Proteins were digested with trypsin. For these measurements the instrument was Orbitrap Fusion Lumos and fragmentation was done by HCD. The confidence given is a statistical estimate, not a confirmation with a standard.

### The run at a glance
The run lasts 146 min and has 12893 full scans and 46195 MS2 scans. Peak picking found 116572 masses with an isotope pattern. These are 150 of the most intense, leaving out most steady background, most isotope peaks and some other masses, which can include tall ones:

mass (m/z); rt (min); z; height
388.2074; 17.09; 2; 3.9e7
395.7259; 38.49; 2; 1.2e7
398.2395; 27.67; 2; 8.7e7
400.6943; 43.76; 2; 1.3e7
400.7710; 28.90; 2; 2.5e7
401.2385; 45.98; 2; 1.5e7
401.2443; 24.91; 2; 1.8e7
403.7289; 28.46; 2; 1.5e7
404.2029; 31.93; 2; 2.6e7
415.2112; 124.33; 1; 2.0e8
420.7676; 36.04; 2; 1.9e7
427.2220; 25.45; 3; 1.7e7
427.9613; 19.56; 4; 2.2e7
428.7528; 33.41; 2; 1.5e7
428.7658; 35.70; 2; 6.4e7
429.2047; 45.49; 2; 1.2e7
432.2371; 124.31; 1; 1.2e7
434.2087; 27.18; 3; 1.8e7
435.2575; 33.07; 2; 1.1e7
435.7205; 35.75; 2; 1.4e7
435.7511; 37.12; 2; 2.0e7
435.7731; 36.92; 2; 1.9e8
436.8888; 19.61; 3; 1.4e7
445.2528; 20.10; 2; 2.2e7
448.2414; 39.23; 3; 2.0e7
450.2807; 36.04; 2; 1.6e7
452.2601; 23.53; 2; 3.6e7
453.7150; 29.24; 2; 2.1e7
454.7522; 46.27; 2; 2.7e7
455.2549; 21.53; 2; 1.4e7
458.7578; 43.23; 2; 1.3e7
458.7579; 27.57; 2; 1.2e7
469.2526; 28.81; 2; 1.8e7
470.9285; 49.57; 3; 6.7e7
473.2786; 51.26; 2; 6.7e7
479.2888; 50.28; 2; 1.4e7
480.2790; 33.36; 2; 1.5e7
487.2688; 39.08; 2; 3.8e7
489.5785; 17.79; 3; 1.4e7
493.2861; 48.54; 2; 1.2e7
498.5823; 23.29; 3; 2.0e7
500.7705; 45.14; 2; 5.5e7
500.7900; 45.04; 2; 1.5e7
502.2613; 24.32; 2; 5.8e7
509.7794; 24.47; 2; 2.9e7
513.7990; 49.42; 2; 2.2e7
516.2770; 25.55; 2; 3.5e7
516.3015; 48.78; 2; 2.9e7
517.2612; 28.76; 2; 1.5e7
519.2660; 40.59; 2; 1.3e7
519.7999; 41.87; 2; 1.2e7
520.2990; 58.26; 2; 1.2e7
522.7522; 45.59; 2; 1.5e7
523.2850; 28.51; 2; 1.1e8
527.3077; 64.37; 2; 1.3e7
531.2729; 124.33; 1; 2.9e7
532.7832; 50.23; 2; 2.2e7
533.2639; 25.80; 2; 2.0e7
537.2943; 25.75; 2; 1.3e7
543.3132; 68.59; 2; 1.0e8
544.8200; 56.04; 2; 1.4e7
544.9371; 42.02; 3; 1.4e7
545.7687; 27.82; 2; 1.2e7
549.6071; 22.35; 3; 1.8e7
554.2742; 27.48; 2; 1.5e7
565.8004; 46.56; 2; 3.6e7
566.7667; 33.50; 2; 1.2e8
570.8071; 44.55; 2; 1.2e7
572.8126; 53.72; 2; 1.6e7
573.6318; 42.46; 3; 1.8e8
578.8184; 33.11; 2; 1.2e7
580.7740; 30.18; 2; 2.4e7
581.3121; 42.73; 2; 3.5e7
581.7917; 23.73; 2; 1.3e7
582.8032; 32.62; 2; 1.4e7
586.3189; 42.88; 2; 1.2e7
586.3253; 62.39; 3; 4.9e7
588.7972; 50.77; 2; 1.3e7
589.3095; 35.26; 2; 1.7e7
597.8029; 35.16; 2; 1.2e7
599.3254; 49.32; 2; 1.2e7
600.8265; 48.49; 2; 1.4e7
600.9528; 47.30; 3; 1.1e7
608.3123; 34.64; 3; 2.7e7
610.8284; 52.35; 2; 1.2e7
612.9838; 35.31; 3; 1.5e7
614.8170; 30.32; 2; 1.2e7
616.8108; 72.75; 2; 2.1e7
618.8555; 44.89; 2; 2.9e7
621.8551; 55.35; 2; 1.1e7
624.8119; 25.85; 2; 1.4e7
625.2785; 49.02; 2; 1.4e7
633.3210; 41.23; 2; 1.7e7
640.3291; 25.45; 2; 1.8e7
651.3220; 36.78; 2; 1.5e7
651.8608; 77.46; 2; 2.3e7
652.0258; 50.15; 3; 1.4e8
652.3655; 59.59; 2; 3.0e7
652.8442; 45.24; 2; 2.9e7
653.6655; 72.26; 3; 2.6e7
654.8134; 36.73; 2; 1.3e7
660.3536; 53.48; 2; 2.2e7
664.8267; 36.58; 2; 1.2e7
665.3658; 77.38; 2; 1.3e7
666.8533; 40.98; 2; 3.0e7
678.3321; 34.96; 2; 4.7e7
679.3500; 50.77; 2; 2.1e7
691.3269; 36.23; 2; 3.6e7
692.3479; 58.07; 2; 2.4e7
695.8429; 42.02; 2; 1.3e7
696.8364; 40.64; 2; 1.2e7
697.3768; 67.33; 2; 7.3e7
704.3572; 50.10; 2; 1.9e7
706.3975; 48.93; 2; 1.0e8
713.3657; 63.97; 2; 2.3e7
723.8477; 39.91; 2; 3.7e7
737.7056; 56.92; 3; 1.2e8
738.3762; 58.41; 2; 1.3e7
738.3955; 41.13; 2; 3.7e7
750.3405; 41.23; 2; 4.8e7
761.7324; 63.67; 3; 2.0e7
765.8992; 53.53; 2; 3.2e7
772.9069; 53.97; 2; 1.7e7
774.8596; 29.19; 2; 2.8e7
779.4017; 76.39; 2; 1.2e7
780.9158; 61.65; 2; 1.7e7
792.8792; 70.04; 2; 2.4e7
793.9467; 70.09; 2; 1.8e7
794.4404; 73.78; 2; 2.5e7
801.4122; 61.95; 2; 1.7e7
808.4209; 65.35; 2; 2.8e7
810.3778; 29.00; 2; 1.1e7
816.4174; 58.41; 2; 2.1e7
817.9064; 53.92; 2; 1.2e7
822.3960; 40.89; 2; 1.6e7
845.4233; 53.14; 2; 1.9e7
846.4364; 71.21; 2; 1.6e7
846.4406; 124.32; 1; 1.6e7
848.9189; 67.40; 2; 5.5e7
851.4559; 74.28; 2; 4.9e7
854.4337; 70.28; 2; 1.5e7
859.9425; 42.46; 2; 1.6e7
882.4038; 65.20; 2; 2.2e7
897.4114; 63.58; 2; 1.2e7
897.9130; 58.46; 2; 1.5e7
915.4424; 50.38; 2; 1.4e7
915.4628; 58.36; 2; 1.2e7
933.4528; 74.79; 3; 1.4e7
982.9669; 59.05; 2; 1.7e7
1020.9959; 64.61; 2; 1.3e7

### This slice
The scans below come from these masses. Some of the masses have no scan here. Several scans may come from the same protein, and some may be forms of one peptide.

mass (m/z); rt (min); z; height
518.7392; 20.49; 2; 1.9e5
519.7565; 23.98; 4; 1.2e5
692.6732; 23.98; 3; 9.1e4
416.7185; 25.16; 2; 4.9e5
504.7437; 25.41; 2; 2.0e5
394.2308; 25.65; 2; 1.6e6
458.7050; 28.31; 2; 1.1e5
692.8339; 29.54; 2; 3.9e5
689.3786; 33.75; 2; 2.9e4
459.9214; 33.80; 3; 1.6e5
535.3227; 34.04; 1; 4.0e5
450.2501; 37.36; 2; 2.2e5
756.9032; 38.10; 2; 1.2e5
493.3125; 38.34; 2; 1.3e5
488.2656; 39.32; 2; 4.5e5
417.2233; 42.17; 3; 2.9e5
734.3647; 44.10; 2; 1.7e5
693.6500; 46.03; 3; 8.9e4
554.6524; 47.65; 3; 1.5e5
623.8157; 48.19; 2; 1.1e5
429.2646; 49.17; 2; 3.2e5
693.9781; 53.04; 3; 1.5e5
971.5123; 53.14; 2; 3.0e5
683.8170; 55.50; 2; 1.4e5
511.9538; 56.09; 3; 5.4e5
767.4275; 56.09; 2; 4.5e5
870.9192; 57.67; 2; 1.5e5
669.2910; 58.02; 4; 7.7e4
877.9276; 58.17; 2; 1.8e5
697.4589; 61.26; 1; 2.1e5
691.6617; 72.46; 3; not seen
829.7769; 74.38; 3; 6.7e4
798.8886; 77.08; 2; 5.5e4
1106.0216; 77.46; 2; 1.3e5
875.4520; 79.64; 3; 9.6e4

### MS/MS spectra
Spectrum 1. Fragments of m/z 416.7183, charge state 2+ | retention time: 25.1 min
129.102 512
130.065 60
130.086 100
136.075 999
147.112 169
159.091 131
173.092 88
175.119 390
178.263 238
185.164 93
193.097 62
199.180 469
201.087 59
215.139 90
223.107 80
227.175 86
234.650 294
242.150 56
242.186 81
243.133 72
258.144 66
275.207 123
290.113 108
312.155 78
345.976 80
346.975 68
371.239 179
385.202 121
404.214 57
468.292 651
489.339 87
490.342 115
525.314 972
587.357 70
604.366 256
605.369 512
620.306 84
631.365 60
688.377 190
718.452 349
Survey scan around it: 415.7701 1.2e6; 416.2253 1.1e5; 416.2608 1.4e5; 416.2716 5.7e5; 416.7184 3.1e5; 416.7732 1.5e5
Ions assigned: y1 (175.12), y3 (371.24), y4 (468.29), y4^2 (234.65), y5 (525.31), y6 (688.38), b3-H2O (290.11), imm Y (136.08)
Possible identities: {"GSYGPPVR": "99%"}

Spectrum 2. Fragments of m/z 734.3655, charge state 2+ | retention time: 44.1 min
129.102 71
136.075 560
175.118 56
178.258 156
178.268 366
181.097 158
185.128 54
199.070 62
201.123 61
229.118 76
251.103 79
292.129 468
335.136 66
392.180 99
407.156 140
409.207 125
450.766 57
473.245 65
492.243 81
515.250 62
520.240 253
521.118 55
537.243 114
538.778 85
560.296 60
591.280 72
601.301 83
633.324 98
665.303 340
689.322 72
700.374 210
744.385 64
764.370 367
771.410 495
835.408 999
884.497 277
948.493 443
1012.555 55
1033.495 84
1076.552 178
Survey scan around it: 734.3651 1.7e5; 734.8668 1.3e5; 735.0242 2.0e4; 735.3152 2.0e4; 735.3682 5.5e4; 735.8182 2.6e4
Ions assigned: y1 (175.12), y4 (537.24), y5 (665.30), y6 (764.37), y7 (835.41), y8 (948.49), y9 (1076.55), y9^2 (538.78), b2 (229.12), b3 (392.18), b4 (520.24), b5 (633.32), y4-CH4SO (473.25), y5-CH4SO (601.30), y6-CH4SO (700.37), y7-CH4SO (771.41), y8-CH4SO (884.50), y9-CH4SO (1012.56), a2 (201.12), a4 (492.24), int. IA (185.13), int. YQ (292.13), int. DYQ (407.16), imm Y (136.08)
Possible identities: {"LDYQIAVQNM(+15.99)TR": "75%"}

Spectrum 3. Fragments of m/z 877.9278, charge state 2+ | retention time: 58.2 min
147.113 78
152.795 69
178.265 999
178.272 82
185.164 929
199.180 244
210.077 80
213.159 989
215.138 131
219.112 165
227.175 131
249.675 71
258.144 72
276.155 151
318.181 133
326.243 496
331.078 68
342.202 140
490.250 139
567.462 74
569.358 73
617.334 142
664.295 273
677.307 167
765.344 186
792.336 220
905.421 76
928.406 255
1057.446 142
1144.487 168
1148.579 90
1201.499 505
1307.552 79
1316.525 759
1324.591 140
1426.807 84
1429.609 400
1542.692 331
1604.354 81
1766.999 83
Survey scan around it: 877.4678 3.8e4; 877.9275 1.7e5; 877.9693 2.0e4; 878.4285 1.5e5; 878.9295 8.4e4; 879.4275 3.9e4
Ions assigned: y1 (147.11), y2 (276.16), y4 (490.25), y5 (664.30), y6 (765.34), y7 (928.41), y8 (1057.45), y9 (1144.49), y10 (1201.50), y11 (1316.53), y12 (1429.61), y13 (1542.69), b2 (213.16), b3 (326.24), y2-H2O (258.14), a2 (185.16), int. IL-CO (199.18), int. IL (227.18), int. LLD (342.20)
Possible identities: {"VILLDGSEYTC(+71.04)DVEK": "90%"}

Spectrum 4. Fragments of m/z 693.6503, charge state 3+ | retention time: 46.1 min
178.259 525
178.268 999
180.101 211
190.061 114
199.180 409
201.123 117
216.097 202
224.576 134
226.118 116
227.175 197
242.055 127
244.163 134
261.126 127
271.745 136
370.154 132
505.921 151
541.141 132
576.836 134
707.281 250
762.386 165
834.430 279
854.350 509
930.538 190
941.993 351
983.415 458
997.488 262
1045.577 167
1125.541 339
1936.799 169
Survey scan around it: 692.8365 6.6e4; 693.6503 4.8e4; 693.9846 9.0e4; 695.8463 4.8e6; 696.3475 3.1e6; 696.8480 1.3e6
Ions assigned: y6 (707.28), y7 (854.35), b2 (227.18), b9 (997.49), a2 (199.18)
Possible identities: {"ILNNGHSFNVEFDDSQDK": "90%"}

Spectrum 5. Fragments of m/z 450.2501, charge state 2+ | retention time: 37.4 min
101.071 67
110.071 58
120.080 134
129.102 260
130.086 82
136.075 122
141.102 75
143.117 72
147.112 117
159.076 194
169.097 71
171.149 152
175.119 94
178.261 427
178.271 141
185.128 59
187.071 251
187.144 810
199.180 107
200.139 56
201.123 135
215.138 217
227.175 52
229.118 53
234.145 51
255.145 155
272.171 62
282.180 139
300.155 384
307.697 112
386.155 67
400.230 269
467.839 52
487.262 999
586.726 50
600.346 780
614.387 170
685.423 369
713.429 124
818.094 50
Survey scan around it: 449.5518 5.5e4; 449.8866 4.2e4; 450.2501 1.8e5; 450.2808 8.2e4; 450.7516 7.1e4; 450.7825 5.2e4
Ions assigned: y1 (175.12), y2 (272.17), y5 (487.26), y6 (600.35), y7 (713.43), b2 (187.07), b3 (300.16), y2-NH3 (255.15), a2 (159.08)
Possible identities: {"DALLGTGPR": "85%"}

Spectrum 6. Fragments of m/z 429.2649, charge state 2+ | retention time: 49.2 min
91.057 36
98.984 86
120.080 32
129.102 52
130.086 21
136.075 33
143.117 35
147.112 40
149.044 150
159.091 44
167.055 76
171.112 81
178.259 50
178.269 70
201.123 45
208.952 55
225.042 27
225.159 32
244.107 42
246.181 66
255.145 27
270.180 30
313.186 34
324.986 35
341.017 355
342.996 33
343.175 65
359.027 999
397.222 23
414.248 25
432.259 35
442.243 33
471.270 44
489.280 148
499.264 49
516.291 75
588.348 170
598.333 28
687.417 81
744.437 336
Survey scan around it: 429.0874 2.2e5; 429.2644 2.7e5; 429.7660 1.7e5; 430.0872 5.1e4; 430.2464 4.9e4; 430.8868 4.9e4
Ions assigned: y1 (147.11), y2 (246.18), y3 (432.26), y4 (489.28), y5 (588.35), y6 (687.42), y7 (744.44), b2 (171.11), b3 (270.18), y1-H2O (129.10), y1-NH3 (130.09), y3-H2O (414.25), y4-H2O (471.27), a2 (143.12), int. GVVG (313.19), int. VGW (343.18), int. VVGW (442.24), imm W (159.09)
Possible identities: {"IGVVGWVK": "99%"}

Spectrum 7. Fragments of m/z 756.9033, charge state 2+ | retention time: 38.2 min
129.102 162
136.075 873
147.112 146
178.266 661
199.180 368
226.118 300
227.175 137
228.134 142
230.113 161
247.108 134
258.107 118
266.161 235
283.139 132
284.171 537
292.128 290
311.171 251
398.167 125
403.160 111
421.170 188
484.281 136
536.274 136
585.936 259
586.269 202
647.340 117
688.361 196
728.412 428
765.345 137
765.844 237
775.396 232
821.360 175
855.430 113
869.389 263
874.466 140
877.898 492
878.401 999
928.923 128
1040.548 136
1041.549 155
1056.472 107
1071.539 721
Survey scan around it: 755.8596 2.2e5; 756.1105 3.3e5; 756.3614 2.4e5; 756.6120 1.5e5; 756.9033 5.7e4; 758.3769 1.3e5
Ions assigned: y1 (147.11), y8 (688.36), y12 (1071.54), y12^2 (536.27), b3 (230.11), y1-H2O (129.10), b4-H2O (311.17)
Possible identities: {"GATVLPANTPGSVGSGK": "90%"}

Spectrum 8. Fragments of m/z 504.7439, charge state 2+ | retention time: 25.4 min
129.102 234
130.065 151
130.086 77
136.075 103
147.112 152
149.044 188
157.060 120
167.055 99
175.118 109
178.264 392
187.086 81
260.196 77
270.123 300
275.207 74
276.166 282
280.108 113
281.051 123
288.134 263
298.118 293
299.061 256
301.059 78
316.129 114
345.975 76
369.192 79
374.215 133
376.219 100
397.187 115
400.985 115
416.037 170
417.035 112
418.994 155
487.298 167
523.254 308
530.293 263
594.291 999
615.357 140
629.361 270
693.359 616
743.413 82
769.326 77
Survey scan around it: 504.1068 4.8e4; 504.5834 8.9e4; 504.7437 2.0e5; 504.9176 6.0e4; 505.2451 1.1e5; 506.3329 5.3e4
Ions assigned: y1 (147.11), y3 (376.22), y4 (523.25), y5 (594.29), y6 (693.36), b2 (316.13), y1-H2O (129.10), y1-NH3 (130.09), y5-CH4SO (530.29), y6-CH4SO (629.36), b2-H2O (298.12), b3-H2O (397.19), a2 (288.13)
Possible identities: {"EWVAM(+15.99)QTK": "99%"}

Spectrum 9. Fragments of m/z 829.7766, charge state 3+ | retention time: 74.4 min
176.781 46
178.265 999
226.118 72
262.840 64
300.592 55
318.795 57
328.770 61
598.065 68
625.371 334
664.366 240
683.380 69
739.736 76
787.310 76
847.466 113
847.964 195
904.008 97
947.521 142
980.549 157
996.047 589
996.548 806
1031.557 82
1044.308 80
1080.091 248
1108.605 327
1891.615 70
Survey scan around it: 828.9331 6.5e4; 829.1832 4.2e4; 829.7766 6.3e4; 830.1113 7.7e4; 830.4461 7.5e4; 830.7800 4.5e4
Ions assigned: y9 (980.55), y11^2 (625.37), y15^2 (847.47), y16^2 (904.01), y17^2 (947.52), y18^2 (996.05), y19^2 (1031.56), y20^2 (1080.09), y21^2 (1108.61), int. GPA (226.12), y15^2+i (847.96), y18^2+i (996.55)
Possible identities: {"N(+0.98)GVGPAPSLSELDLRPPSPINLSR": "90%"}

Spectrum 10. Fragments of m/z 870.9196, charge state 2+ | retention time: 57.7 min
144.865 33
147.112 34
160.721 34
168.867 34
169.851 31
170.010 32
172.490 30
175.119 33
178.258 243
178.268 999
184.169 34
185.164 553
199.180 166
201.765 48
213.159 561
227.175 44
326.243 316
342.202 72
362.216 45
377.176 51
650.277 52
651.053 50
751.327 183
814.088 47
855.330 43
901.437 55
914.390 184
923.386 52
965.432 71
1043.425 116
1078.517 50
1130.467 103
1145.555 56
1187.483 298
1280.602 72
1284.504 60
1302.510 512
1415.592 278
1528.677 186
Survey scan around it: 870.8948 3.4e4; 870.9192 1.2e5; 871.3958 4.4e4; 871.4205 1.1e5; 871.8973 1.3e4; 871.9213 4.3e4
Relative to scan 3, this peptide measures about 14.02 Da lighter. Shared peaks include scan 3's b2, b3 and y1. Moved by the same mass: that scan's y5 to 650.28, y6 to 751.33, y7 to 914.39, y8 to 1043.43, y9 to 1130.47.
Ions assigned: y1 (147.11), y5 (650.28), y6 (751.33), y7 (914.39), y8 (1043.43), y9 (1130.47), y10 (1187.48), y11 (1302.51), y12 (1415.59), y13 (1528.68), b2 (213.16), b3 (326.24), y11-H2O (1284.50), a2 (185.16), int. IL-CO (199.18), int. IL (227.18), int. LLD (342.20)
Possible identities: {"VILLDGSEYTC(+57.02)DVEK": "99%"}

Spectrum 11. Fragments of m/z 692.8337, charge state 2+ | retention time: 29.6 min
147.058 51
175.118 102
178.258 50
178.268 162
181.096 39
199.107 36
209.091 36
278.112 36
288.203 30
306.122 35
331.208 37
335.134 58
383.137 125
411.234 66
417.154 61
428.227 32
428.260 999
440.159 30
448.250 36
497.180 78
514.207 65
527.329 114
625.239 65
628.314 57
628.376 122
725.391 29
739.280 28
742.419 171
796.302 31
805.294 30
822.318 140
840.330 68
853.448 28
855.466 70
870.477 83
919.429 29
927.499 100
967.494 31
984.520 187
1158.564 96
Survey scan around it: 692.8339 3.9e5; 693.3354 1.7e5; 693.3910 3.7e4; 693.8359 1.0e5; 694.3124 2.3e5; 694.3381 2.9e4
Ions assigned: y1 (175.12), y3 (331.21), y4 (428.26), y5 (527.33), y6 (628.38), y7 (742.42), y8 (870.48), y9 (927.50), y10 (984.52), y11 (1158.56), y12^2 (628.31), y4-NH3 (411.23), y7-NH3 (725.39), y8-NH3 (853.45), y10-NH3 (967.49), b2-H2O (209.09), b3-H2O (383.14), b4-H2O (440.16), b5-H2O (497.18), b6-H2O (625.24), b7-H2O (739.28), b8-H2O (840.33), a2 (199.11), int. C(+71.04)GGQ (417.15), int. PC(+71.04)GGQ (514.21)
Possible identities: {"EPC(+71.04)GGQNTVPGVR": "90%"}

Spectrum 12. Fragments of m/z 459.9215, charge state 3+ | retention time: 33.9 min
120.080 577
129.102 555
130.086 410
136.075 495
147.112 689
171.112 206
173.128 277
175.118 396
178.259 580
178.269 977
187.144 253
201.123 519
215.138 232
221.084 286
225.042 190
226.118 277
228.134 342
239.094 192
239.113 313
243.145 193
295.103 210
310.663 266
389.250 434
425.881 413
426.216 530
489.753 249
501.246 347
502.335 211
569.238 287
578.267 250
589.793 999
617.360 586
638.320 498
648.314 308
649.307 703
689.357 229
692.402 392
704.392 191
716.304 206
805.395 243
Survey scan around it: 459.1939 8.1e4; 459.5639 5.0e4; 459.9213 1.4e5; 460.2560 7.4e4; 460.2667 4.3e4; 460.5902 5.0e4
Ions assigned: y1 (147.11), y3 (389.25), y4 (502.34), y5 (617.36), b2 (201.12), b4 (501.25), b5 (648.31), y1-H2O (129.10), y1-NH3 (130.09), a2 (173.13), imm F (120.08), imm Y (136.08)
Possible identities: {"VTHYFIDLNKK": "99%"}

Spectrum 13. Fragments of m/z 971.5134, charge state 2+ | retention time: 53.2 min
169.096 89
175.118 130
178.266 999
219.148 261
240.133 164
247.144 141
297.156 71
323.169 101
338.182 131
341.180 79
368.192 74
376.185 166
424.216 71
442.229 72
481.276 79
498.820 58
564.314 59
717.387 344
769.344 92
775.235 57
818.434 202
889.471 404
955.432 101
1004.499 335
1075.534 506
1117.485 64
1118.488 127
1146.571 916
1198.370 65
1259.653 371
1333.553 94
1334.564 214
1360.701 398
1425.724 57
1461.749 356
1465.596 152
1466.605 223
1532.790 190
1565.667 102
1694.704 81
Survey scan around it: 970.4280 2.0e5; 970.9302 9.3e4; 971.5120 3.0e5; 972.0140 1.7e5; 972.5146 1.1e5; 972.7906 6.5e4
Ions assigned: y1 (175.12), y7 (717.39), y8 (818.43), y9 (889.47), y10 (1004.50), y11 (1075.53), y12 (1146.57), y13 (1259.65), y14 (1360.70), y15 (1461.75), y16 (1532.79), b6 (481.28), b7-H2O (564.31), int. AP (169.10), int. APA (240.13), int. GAPA (297.16), int. PAAT (341.18), int. PAATT (442.23)
Possible identities: {"LGAPAATTIAADATPSGSLTR": "99%"}
Another precursor seems to contribute: FVEVMSEYNATQSDYR [z=2] - b2 (247.14), y2 (338.18), b3 (376.19), y6 (769.34), y9 (1117.49), y11 (1333.55)

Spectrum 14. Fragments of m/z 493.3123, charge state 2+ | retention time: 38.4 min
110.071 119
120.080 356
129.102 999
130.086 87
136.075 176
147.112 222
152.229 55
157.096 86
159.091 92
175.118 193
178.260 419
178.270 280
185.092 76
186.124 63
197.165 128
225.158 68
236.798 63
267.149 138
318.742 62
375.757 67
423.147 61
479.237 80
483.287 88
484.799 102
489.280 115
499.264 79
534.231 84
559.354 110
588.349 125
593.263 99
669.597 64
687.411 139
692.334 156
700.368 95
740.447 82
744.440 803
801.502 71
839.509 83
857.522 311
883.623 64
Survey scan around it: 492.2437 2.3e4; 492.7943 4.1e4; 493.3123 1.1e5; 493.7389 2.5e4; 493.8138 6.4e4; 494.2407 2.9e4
Compared with scan 6, this peptide measures about 128.09 Da heavier. Recurring here: that scan's y1, y4, y5, y6 and y7.
Ions assigned: y1 (147.11), y4 (489.28), y5 (588.35), y6 (687.41), y7 (744.44), y8 (857.52), b7 (740.45), b8 (839.51), y1-H2O (129.10), y1-NH3 (130.09), b2-NH3 (225.16), precursor-NH3^2 (484.80), imm W (159.09)
Possible identities: {"KIGVVGWVK": "99%"}

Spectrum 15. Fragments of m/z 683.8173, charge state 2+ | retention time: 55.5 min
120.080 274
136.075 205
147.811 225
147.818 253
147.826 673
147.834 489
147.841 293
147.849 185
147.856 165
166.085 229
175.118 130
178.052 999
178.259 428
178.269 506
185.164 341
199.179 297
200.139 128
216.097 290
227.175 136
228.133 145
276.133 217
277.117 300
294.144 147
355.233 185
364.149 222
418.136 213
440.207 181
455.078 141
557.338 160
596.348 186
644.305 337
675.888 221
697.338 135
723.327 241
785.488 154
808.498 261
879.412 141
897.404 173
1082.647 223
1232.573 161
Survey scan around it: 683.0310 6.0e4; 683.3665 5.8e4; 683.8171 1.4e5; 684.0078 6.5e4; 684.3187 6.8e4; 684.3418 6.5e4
Ions assigned: no ion series assigned
Possible identities: no peptide assigned

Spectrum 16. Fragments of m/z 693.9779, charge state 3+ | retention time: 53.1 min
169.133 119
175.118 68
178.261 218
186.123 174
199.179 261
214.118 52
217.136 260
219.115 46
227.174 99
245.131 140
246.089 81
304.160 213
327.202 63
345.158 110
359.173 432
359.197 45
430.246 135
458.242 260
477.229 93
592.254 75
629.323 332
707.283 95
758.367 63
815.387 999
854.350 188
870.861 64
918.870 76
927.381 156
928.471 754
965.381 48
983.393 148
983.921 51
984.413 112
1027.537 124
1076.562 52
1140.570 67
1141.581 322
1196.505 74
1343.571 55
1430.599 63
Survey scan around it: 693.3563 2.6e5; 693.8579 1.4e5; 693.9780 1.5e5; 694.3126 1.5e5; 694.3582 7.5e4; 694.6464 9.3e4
Relative to scan 4, this peptide measures about 0.98 Da heavier. The peaks in common include scan 4's b2, y6 and y7.
Ions assigned: y4 (477.23), y5 (592.25), y6 (707.28), y7 (854.35), y8 (983.39), y10 (1196.51), y11 (1343.57), y12 (1430.60), y16^2 (927.38), y17^2 (983.92), b2 (227.17), y8-H2O (965.38), y16-NH3^2 (918.87), a2 (199.18)
Possible identities: {"ILNN(+0.98)GHSFNVEFDDSQDK": "80%", "ILN(+0.98)NGHSFNVEFDDSQDK": "15%"}
The fragments leave the site open.

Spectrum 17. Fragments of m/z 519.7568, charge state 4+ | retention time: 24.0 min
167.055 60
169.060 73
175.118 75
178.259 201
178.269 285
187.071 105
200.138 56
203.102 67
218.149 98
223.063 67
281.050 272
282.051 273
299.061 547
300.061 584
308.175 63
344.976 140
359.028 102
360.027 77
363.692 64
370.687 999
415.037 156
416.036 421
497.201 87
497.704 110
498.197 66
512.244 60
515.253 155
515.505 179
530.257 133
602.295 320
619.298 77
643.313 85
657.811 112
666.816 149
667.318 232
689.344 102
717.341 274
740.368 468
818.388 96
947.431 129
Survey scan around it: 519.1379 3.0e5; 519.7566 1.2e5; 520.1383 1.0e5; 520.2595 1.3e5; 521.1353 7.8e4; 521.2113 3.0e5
Ions assigned: y2 (218.15), y7 (689.34), y8 (818.39), y9 (947.43), y12^2 (602.30), y13^2 (666.82), y14^2 (717.34), b6 (530.26), y2-H2O (200.14), y13-H2O^2 (657.81), b6-H2O (512.24), b8-H2O^2 (363.69), precursor-H2O^4 (515.25), precursor-NH3^4 (515.51), y13^2+i (667.32)
Possible identities: {"GKEGSALTEGAKEEGGEEVAK": "90%"}

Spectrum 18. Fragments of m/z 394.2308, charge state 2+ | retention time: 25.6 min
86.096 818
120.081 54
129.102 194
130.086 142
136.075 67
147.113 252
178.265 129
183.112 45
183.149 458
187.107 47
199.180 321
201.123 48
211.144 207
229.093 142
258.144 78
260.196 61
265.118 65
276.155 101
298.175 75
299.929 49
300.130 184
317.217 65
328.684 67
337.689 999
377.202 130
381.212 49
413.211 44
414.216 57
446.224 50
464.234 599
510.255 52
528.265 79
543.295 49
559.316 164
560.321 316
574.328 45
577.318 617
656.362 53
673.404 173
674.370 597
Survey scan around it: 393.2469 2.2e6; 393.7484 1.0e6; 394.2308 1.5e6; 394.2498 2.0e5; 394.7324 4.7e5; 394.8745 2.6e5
Ions assigned: y1 (147.11), y2 (276.16), y3 (377.20), y4 (464.23), y5 (577.32), y6 (674.37), y6^2 (337.69), b2 (211.14), y1-H2O (129.10), y1-NH3 (130.09), y2-H2O (258.14), y4-H2O (446.22), y6-H2O (656.36), y6-H2O^2 (328.68), a2 (183.15), int. LS-H2O (183.11), int. LS (201.12), int. PLS (298.18), int. PLSTE (528.27), imm L/I (86.10)
Possible identities: {"LPLSTEK": "98%"}

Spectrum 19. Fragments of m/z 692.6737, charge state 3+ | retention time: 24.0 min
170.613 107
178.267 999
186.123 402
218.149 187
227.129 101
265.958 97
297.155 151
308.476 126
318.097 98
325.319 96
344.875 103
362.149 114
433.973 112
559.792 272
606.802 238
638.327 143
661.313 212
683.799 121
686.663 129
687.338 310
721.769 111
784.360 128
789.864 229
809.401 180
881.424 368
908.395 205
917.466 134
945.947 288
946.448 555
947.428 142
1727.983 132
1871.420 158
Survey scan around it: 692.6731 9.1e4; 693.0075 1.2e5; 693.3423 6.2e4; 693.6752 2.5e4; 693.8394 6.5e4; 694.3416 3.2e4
Ions assigned: y2 (218.15), y9 (947.43), y16^2 (809.40), y18^2 (881.42), y19^2 (945.95), b2 (186.12), b3-H2O (297.16), precursor-H2O^3 (686.66), y19^2+i (946.45)
Possible identities: {"GKEGSALTEGAKEEGGEEVAK": "90%"}

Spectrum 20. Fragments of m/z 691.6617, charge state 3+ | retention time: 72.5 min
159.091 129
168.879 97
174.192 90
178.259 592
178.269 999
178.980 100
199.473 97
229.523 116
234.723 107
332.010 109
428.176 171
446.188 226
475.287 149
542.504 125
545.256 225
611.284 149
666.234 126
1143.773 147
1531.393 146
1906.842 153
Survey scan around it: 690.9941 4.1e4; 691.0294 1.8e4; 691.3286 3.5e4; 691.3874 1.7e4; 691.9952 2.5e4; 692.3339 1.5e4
Ions assigned: no ion series assigned
Possible identities: no peptide assigned

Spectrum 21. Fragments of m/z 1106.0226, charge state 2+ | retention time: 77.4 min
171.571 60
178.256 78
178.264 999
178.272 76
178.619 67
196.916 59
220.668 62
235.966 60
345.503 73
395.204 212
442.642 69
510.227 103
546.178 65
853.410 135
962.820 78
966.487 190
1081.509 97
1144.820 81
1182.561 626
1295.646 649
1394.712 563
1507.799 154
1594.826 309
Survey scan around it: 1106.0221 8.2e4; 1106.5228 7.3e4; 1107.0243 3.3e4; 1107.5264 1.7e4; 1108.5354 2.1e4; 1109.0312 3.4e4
Ions assigned: y3 (395.20), y4 (510.23), y7 (853.41), y8 (966.49), y9 (1081.51), y10 (1182.56), y11 (1295.65), y12 (1394.71), y13 (1507.80), y14 (1594.83), b6 (546.18)
Possible identities: {"GGSDNDASLVITDLTLEDYGR": "99%"}

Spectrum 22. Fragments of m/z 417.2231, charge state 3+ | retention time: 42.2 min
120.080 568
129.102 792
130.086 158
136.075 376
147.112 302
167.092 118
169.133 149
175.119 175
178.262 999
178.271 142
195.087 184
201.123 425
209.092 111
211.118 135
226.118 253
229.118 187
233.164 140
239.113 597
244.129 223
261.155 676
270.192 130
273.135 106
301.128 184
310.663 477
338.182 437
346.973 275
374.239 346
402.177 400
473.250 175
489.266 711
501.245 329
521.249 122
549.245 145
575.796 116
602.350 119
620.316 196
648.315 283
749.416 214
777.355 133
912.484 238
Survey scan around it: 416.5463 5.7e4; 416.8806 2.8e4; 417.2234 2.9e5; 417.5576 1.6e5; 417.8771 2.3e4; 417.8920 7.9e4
Against scan 12, this peptide measures about 128.10 Da lighter. Recurring here: scan 12's b2, b4, b5 and y1. Moved by the same mass: that scan's y3 to 261.16 (y2 here), y4 to 374.24 (y3 here), y5 to 489.27 (y4 here).
Ions assigned: y1 (147.11), y2 (261.16), y3 (374.24), y4 (489.27), y5 (602.35), y6 (749.42), y7 (912.48), y9^2 (575.80), b2 (201.12), b3 (338.18), b4 (501.25), b5 (648.32), y1-H2O (129.10), y1-NH3 (130.09), y2-NH3 (244.13), a4 (473.25), a5 (620.32), int. TH-CO (211.12), int. ID (229.12), int. TH (239.11), int. HY-CO (273.14), int. HY (301.13), int. THY (402.18), int. THYF (549.25), imm F (120.08), imm Y (136.08)
Possible identities: {"VTHYFIDLNK": "99%"}

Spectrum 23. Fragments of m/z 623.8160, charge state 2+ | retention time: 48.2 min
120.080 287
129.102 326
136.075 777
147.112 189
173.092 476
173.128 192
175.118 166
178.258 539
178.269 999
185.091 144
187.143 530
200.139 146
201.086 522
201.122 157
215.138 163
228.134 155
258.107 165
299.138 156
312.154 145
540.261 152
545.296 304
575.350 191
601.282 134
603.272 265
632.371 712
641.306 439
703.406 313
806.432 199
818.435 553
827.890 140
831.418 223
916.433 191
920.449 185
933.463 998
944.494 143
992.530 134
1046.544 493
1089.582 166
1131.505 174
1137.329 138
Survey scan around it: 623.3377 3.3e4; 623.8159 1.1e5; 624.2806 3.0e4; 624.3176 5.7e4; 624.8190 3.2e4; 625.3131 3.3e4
Ions assigned: y1 (175.12), y5 (575.35), y6 (632.37), y7 (703.41), y8 (818.44), y9 (933.46), y10 (1046.54), b2 (201.09), y9-NH3 (916.43), a2 (173.09)
Possible identities: {"AELDDAGSSLLR": "99%"}

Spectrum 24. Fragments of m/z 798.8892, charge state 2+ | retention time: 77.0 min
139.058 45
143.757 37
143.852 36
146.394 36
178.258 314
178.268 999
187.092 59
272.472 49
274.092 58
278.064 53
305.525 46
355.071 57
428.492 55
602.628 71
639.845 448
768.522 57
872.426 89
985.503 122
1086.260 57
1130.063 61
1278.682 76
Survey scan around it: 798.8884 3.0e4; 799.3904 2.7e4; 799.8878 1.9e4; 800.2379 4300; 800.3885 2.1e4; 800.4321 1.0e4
Ions assigned: no ion series assigned
Possible identities: no peptide assigned

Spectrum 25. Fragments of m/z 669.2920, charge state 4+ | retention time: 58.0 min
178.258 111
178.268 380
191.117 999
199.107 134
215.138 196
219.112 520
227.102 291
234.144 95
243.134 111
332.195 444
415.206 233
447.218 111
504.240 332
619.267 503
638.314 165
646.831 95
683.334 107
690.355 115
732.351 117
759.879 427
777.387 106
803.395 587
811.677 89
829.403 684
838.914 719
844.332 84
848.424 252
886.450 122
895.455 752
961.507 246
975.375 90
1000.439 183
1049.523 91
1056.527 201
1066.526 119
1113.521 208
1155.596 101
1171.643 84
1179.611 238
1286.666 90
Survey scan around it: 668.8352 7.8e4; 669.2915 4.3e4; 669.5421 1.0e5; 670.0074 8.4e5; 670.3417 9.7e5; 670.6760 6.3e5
Ions assigned: y7 (844.33), y8 (975.38), b2 (243.13), a2 (215.14)
Possible identities: {"LEDEEQLAHQYETIMDEC(+71.04)GHGR": "35%"}

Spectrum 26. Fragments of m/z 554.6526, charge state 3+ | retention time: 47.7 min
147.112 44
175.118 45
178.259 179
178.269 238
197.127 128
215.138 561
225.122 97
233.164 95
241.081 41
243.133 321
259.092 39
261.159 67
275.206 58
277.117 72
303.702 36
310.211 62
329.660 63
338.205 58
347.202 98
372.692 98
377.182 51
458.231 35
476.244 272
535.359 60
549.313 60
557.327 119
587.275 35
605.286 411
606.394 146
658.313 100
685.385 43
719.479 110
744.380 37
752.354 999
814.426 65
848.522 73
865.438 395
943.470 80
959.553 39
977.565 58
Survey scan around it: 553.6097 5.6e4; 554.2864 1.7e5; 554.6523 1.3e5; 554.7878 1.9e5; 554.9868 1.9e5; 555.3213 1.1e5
Ions assigned: y1 (147.11), y2 (275.21), y4 (535.36), y5 (606.39), y5^2 (303.70), y6 (719.48), y7 (848.52), y8 (977.57), b5 (557.33), b6 (685.39), b7 (814.43), b8 (943.47), y8-H2O (959.55)
Possible identities: {"KVESLQEEIAFLKK": "99%"}
Another precursor seems to contribute: ELIFEETAR [z=2] - y1 (175.12), b2 (243.13), y3 (347.20), y4 (476.24), y5 (605.29), y6 (752.35), y7 (865.44)

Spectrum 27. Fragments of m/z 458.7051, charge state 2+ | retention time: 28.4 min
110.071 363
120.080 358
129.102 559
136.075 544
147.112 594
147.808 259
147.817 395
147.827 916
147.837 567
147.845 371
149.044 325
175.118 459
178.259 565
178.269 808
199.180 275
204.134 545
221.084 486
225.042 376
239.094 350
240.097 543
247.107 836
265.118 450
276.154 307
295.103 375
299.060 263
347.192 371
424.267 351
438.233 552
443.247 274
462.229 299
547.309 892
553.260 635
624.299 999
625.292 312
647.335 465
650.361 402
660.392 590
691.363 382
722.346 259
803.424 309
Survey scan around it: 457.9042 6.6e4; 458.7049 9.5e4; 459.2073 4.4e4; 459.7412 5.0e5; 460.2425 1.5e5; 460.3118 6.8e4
Ions assigned: y1 (147.11), y2 (204.13), y4 (438.23), y5 (553.26), y6 (624.30), y1-H2O (129.10), a2 (265.12), imm F (120.08), imm Y (136.08)
Possible identities: {"EYADSFGK": "99%"}

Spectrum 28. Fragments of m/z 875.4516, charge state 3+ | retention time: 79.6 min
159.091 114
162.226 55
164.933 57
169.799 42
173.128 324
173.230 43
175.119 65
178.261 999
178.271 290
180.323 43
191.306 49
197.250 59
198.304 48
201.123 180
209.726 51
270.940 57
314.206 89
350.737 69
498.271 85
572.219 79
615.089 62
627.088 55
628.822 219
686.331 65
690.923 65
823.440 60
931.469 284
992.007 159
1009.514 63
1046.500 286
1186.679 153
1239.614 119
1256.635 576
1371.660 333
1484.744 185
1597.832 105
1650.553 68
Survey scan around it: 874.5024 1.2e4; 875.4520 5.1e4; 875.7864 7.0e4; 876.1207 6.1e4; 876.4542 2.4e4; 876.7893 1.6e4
Ions assigned: y1 (175.12), y8 (931.47), y9 (1046.50), y11 (1256.64), y11^2 (628.82), y12 (1371.66), y12^2 (686.33), y13 (1484.74), y14 (1597.83), b2 (201.12), b3 (314.21), y11-NH3 (1239.61), b9-H2O (1009.51), a2 (173.13), int. PTWI (498.27), imm W (159.09)
Possible identities: {"SILTNNPTWIIDPIDGTTNFVHR": "90%"}

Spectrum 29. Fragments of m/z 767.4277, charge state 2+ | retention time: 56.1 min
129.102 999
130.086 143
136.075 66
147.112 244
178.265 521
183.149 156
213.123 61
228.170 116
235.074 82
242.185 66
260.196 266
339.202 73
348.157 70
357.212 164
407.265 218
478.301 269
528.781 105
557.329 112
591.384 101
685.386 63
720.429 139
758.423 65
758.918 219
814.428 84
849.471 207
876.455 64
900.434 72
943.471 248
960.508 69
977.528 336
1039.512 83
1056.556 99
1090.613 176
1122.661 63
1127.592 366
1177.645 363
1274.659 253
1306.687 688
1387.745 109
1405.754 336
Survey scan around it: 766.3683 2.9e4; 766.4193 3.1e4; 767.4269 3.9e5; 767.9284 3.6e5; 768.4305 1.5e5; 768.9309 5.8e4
Against scan 26, this peptide measures about 128.10 Da lighter. The peaks in common include scan 26's b5, b6, b7, b8 and y1. Shifted by that mass: that scan's y4 to 407.27 (y3 here), y5 to 478.30 (y4 here), y6 to 591.38 (y5 here), y7 to 720.43 (y6 here), y8 to 849.47 (y7 here).
Ions assigned: y1 (147.11), y2 (260.20), y3 (407.27), y4 (478.30), y5 (591.38), y6 (720.43), y7 (849.47), y8 (977.53), y9 (1090.61), y10 (1177.65), y11 (1306.69), y12 (1405.75), b2 (228.17), b3 (357.21), b5 (557.33), b6 (685.39), b7 (814.43), b8 (943.47), b9 (1056.56), b9^2 (528.78), b10 (1127.59), b11 (1274.66), b12 (1387.75), y1-H2O (129.10), y1-NH3 (130.09), y2-H2O (242.19), y8-NH3 (960.51), b3-H2O (339.20), precursor-H2O^2 (758.42), precursor-NH3^2 (758.92)
Possible identities: {"KVESLQEEIAFLK": "99%"}

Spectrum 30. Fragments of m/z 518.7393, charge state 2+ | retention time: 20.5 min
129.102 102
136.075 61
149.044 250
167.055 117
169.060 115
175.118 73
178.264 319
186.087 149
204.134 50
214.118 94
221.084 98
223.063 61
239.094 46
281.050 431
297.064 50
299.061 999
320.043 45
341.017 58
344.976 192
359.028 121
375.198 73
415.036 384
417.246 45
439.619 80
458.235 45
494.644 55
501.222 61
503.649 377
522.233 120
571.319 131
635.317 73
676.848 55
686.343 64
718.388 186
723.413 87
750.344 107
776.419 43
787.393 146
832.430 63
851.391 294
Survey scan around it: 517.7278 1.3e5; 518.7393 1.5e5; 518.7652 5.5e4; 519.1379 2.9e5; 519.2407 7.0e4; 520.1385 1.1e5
Ions assigned: y1 (175.12), y3 (375.20), y4 (522.23), y5 (635.32), y6 (750.34), y7 (851.39), b2 (186.09), y4-CH4SO (458.24), y5-CH4SO (571.32), y6-CH4SO (686.34), y7-CH4SO (787.39), b2-NH3 (169.06)
Possible identities: {"GQTDLM(+15.99)AER": "99%"}

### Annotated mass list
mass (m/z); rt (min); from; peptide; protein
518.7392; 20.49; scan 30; GQTDLM(+15.99)AER; SV2B
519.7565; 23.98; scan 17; GKEGSALTEGAKEEGGEEVAK; EPB41L3
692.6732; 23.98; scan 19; GKEGSALTEGAKEEGGEEVAK; EPB41L3
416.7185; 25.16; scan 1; GSYGPPVR; RPH3A
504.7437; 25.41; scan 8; EWVAM(+15.99)QTK; Cytochrome c oxidase subunit 4 isoform 1, mitochondrial (A0A8I5NLI3)
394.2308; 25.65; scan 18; LPLSTEK; EPB41L3
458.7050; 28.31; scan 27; EYADSFGK; PCYT2
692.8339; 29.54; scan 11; EPC(+71.04)GGQNTVPGVR; HAPLN1
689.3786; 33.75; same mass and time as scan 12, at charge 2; VTHYFIDLNKK; PHYHIP
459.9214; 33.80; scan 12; VTHYFIDLNKK; PHYHIP
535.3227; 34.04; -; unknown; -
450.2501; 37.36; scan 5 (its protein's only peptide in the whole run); DALLGTGPR; DENND6B (rests on one peptide)
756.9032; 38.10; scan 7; GATVLPANTPGSVGSGK; OSBP
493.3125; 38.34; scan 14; KIGVVGWVK; ACYP2
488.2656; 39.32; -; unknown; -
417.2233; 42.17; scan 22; VTHYFIDLNK; PHYHIP
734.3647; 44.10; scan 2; LDYQIAVQNM(+15.99)TR (uncertain); -
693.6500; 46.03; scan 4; ILNNGHSFNVEFDDSQDK; CA2
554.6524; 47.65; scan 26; KVESLQEEIAFLKK; VIM
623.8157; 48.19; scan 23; AELDDAGSSLLR; PRRT3
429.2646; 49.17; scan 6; IGVVGWVK; ACYP2
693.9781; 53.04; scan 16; ILNN(+0.98)GHSFNVEFDDSQDK (site uncertain); CA2
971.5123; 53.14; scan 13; LGAPAATTIAADATPSGSLTR; CORO1B
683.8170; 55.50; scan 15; unknown; -
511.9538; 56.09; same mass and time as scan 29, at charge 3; KVESLQEEIAFLK; VIM
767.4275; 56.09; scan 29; KVESLQEEIAFLK; VIM
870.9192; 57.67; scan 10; VILLDGSEYTC(+57.02)DVEK; EPB41L3
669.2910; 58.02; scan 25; LEDEEQLAHQYETIMDEC(+71.04)GHGR (only a guess); SV2B, if the peptide is right
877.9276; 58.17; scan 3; VILLDGSEYTC(+71.04)DVEK; EPB41L3
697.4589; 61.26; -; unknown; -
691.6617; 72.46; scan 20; unknown; -
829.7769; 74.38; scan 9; N(+0.98)GVGPAPSLSELDLRPPSPINLSR; PRRT3
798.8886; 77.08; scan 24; unknown; -
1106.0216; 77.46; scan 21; GGSDNDASLVITDLTLEDYGR; HAPLN1
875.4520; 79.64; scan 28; SILTNNPTWIIDPIDGTTNFVHR; IMPA1

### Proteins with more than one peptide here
- Scans 3, 10, 17, 18 and 19: 3 peptides of Erythrocyte membrane protein band 4.1 like 3 (EPB41L3, A0A2I3MPL2, Papio anubis). These scans cover residues 259-273, 1011-1017 and 1058-1078 of its 1254 residues.
- Scans 6 and 14: 2 peptides of Acylphosphatase (ACYP2, A0A8I5NP09, Papio anubis). These scans cover residues 33-41 of its 99 residues.
- Scans 9 and 23: 2 peptides of Proline rich transmembrane protein 3 (PRRT3, A0A096MQJ0, Papio anubis). These scans cover residues 792-815 and 859-870 of its 982 residues.
- Scans 11 and 21: 2 peptides of Hyaluronan and proteoglycan link protein 1 (HAPLN1, A0A096N6E3, Papio anubis). These scans cover residues 116-136 and 224-236 of its 354 residues.
- Scans 12 and 22: 2 peptides of Phytanoyl-CoA hydroxylase-interacting protein (PHYHIP, A0A096N2V5, Papio anubis). These scans cover residues 34-44 of its 330 residues.
- Scans 26 and 29: 2 peptides of Vimentin (VIM, A0A2I3MND3, Papio anubis). These scans cover residues 223-236 of its 466 residues.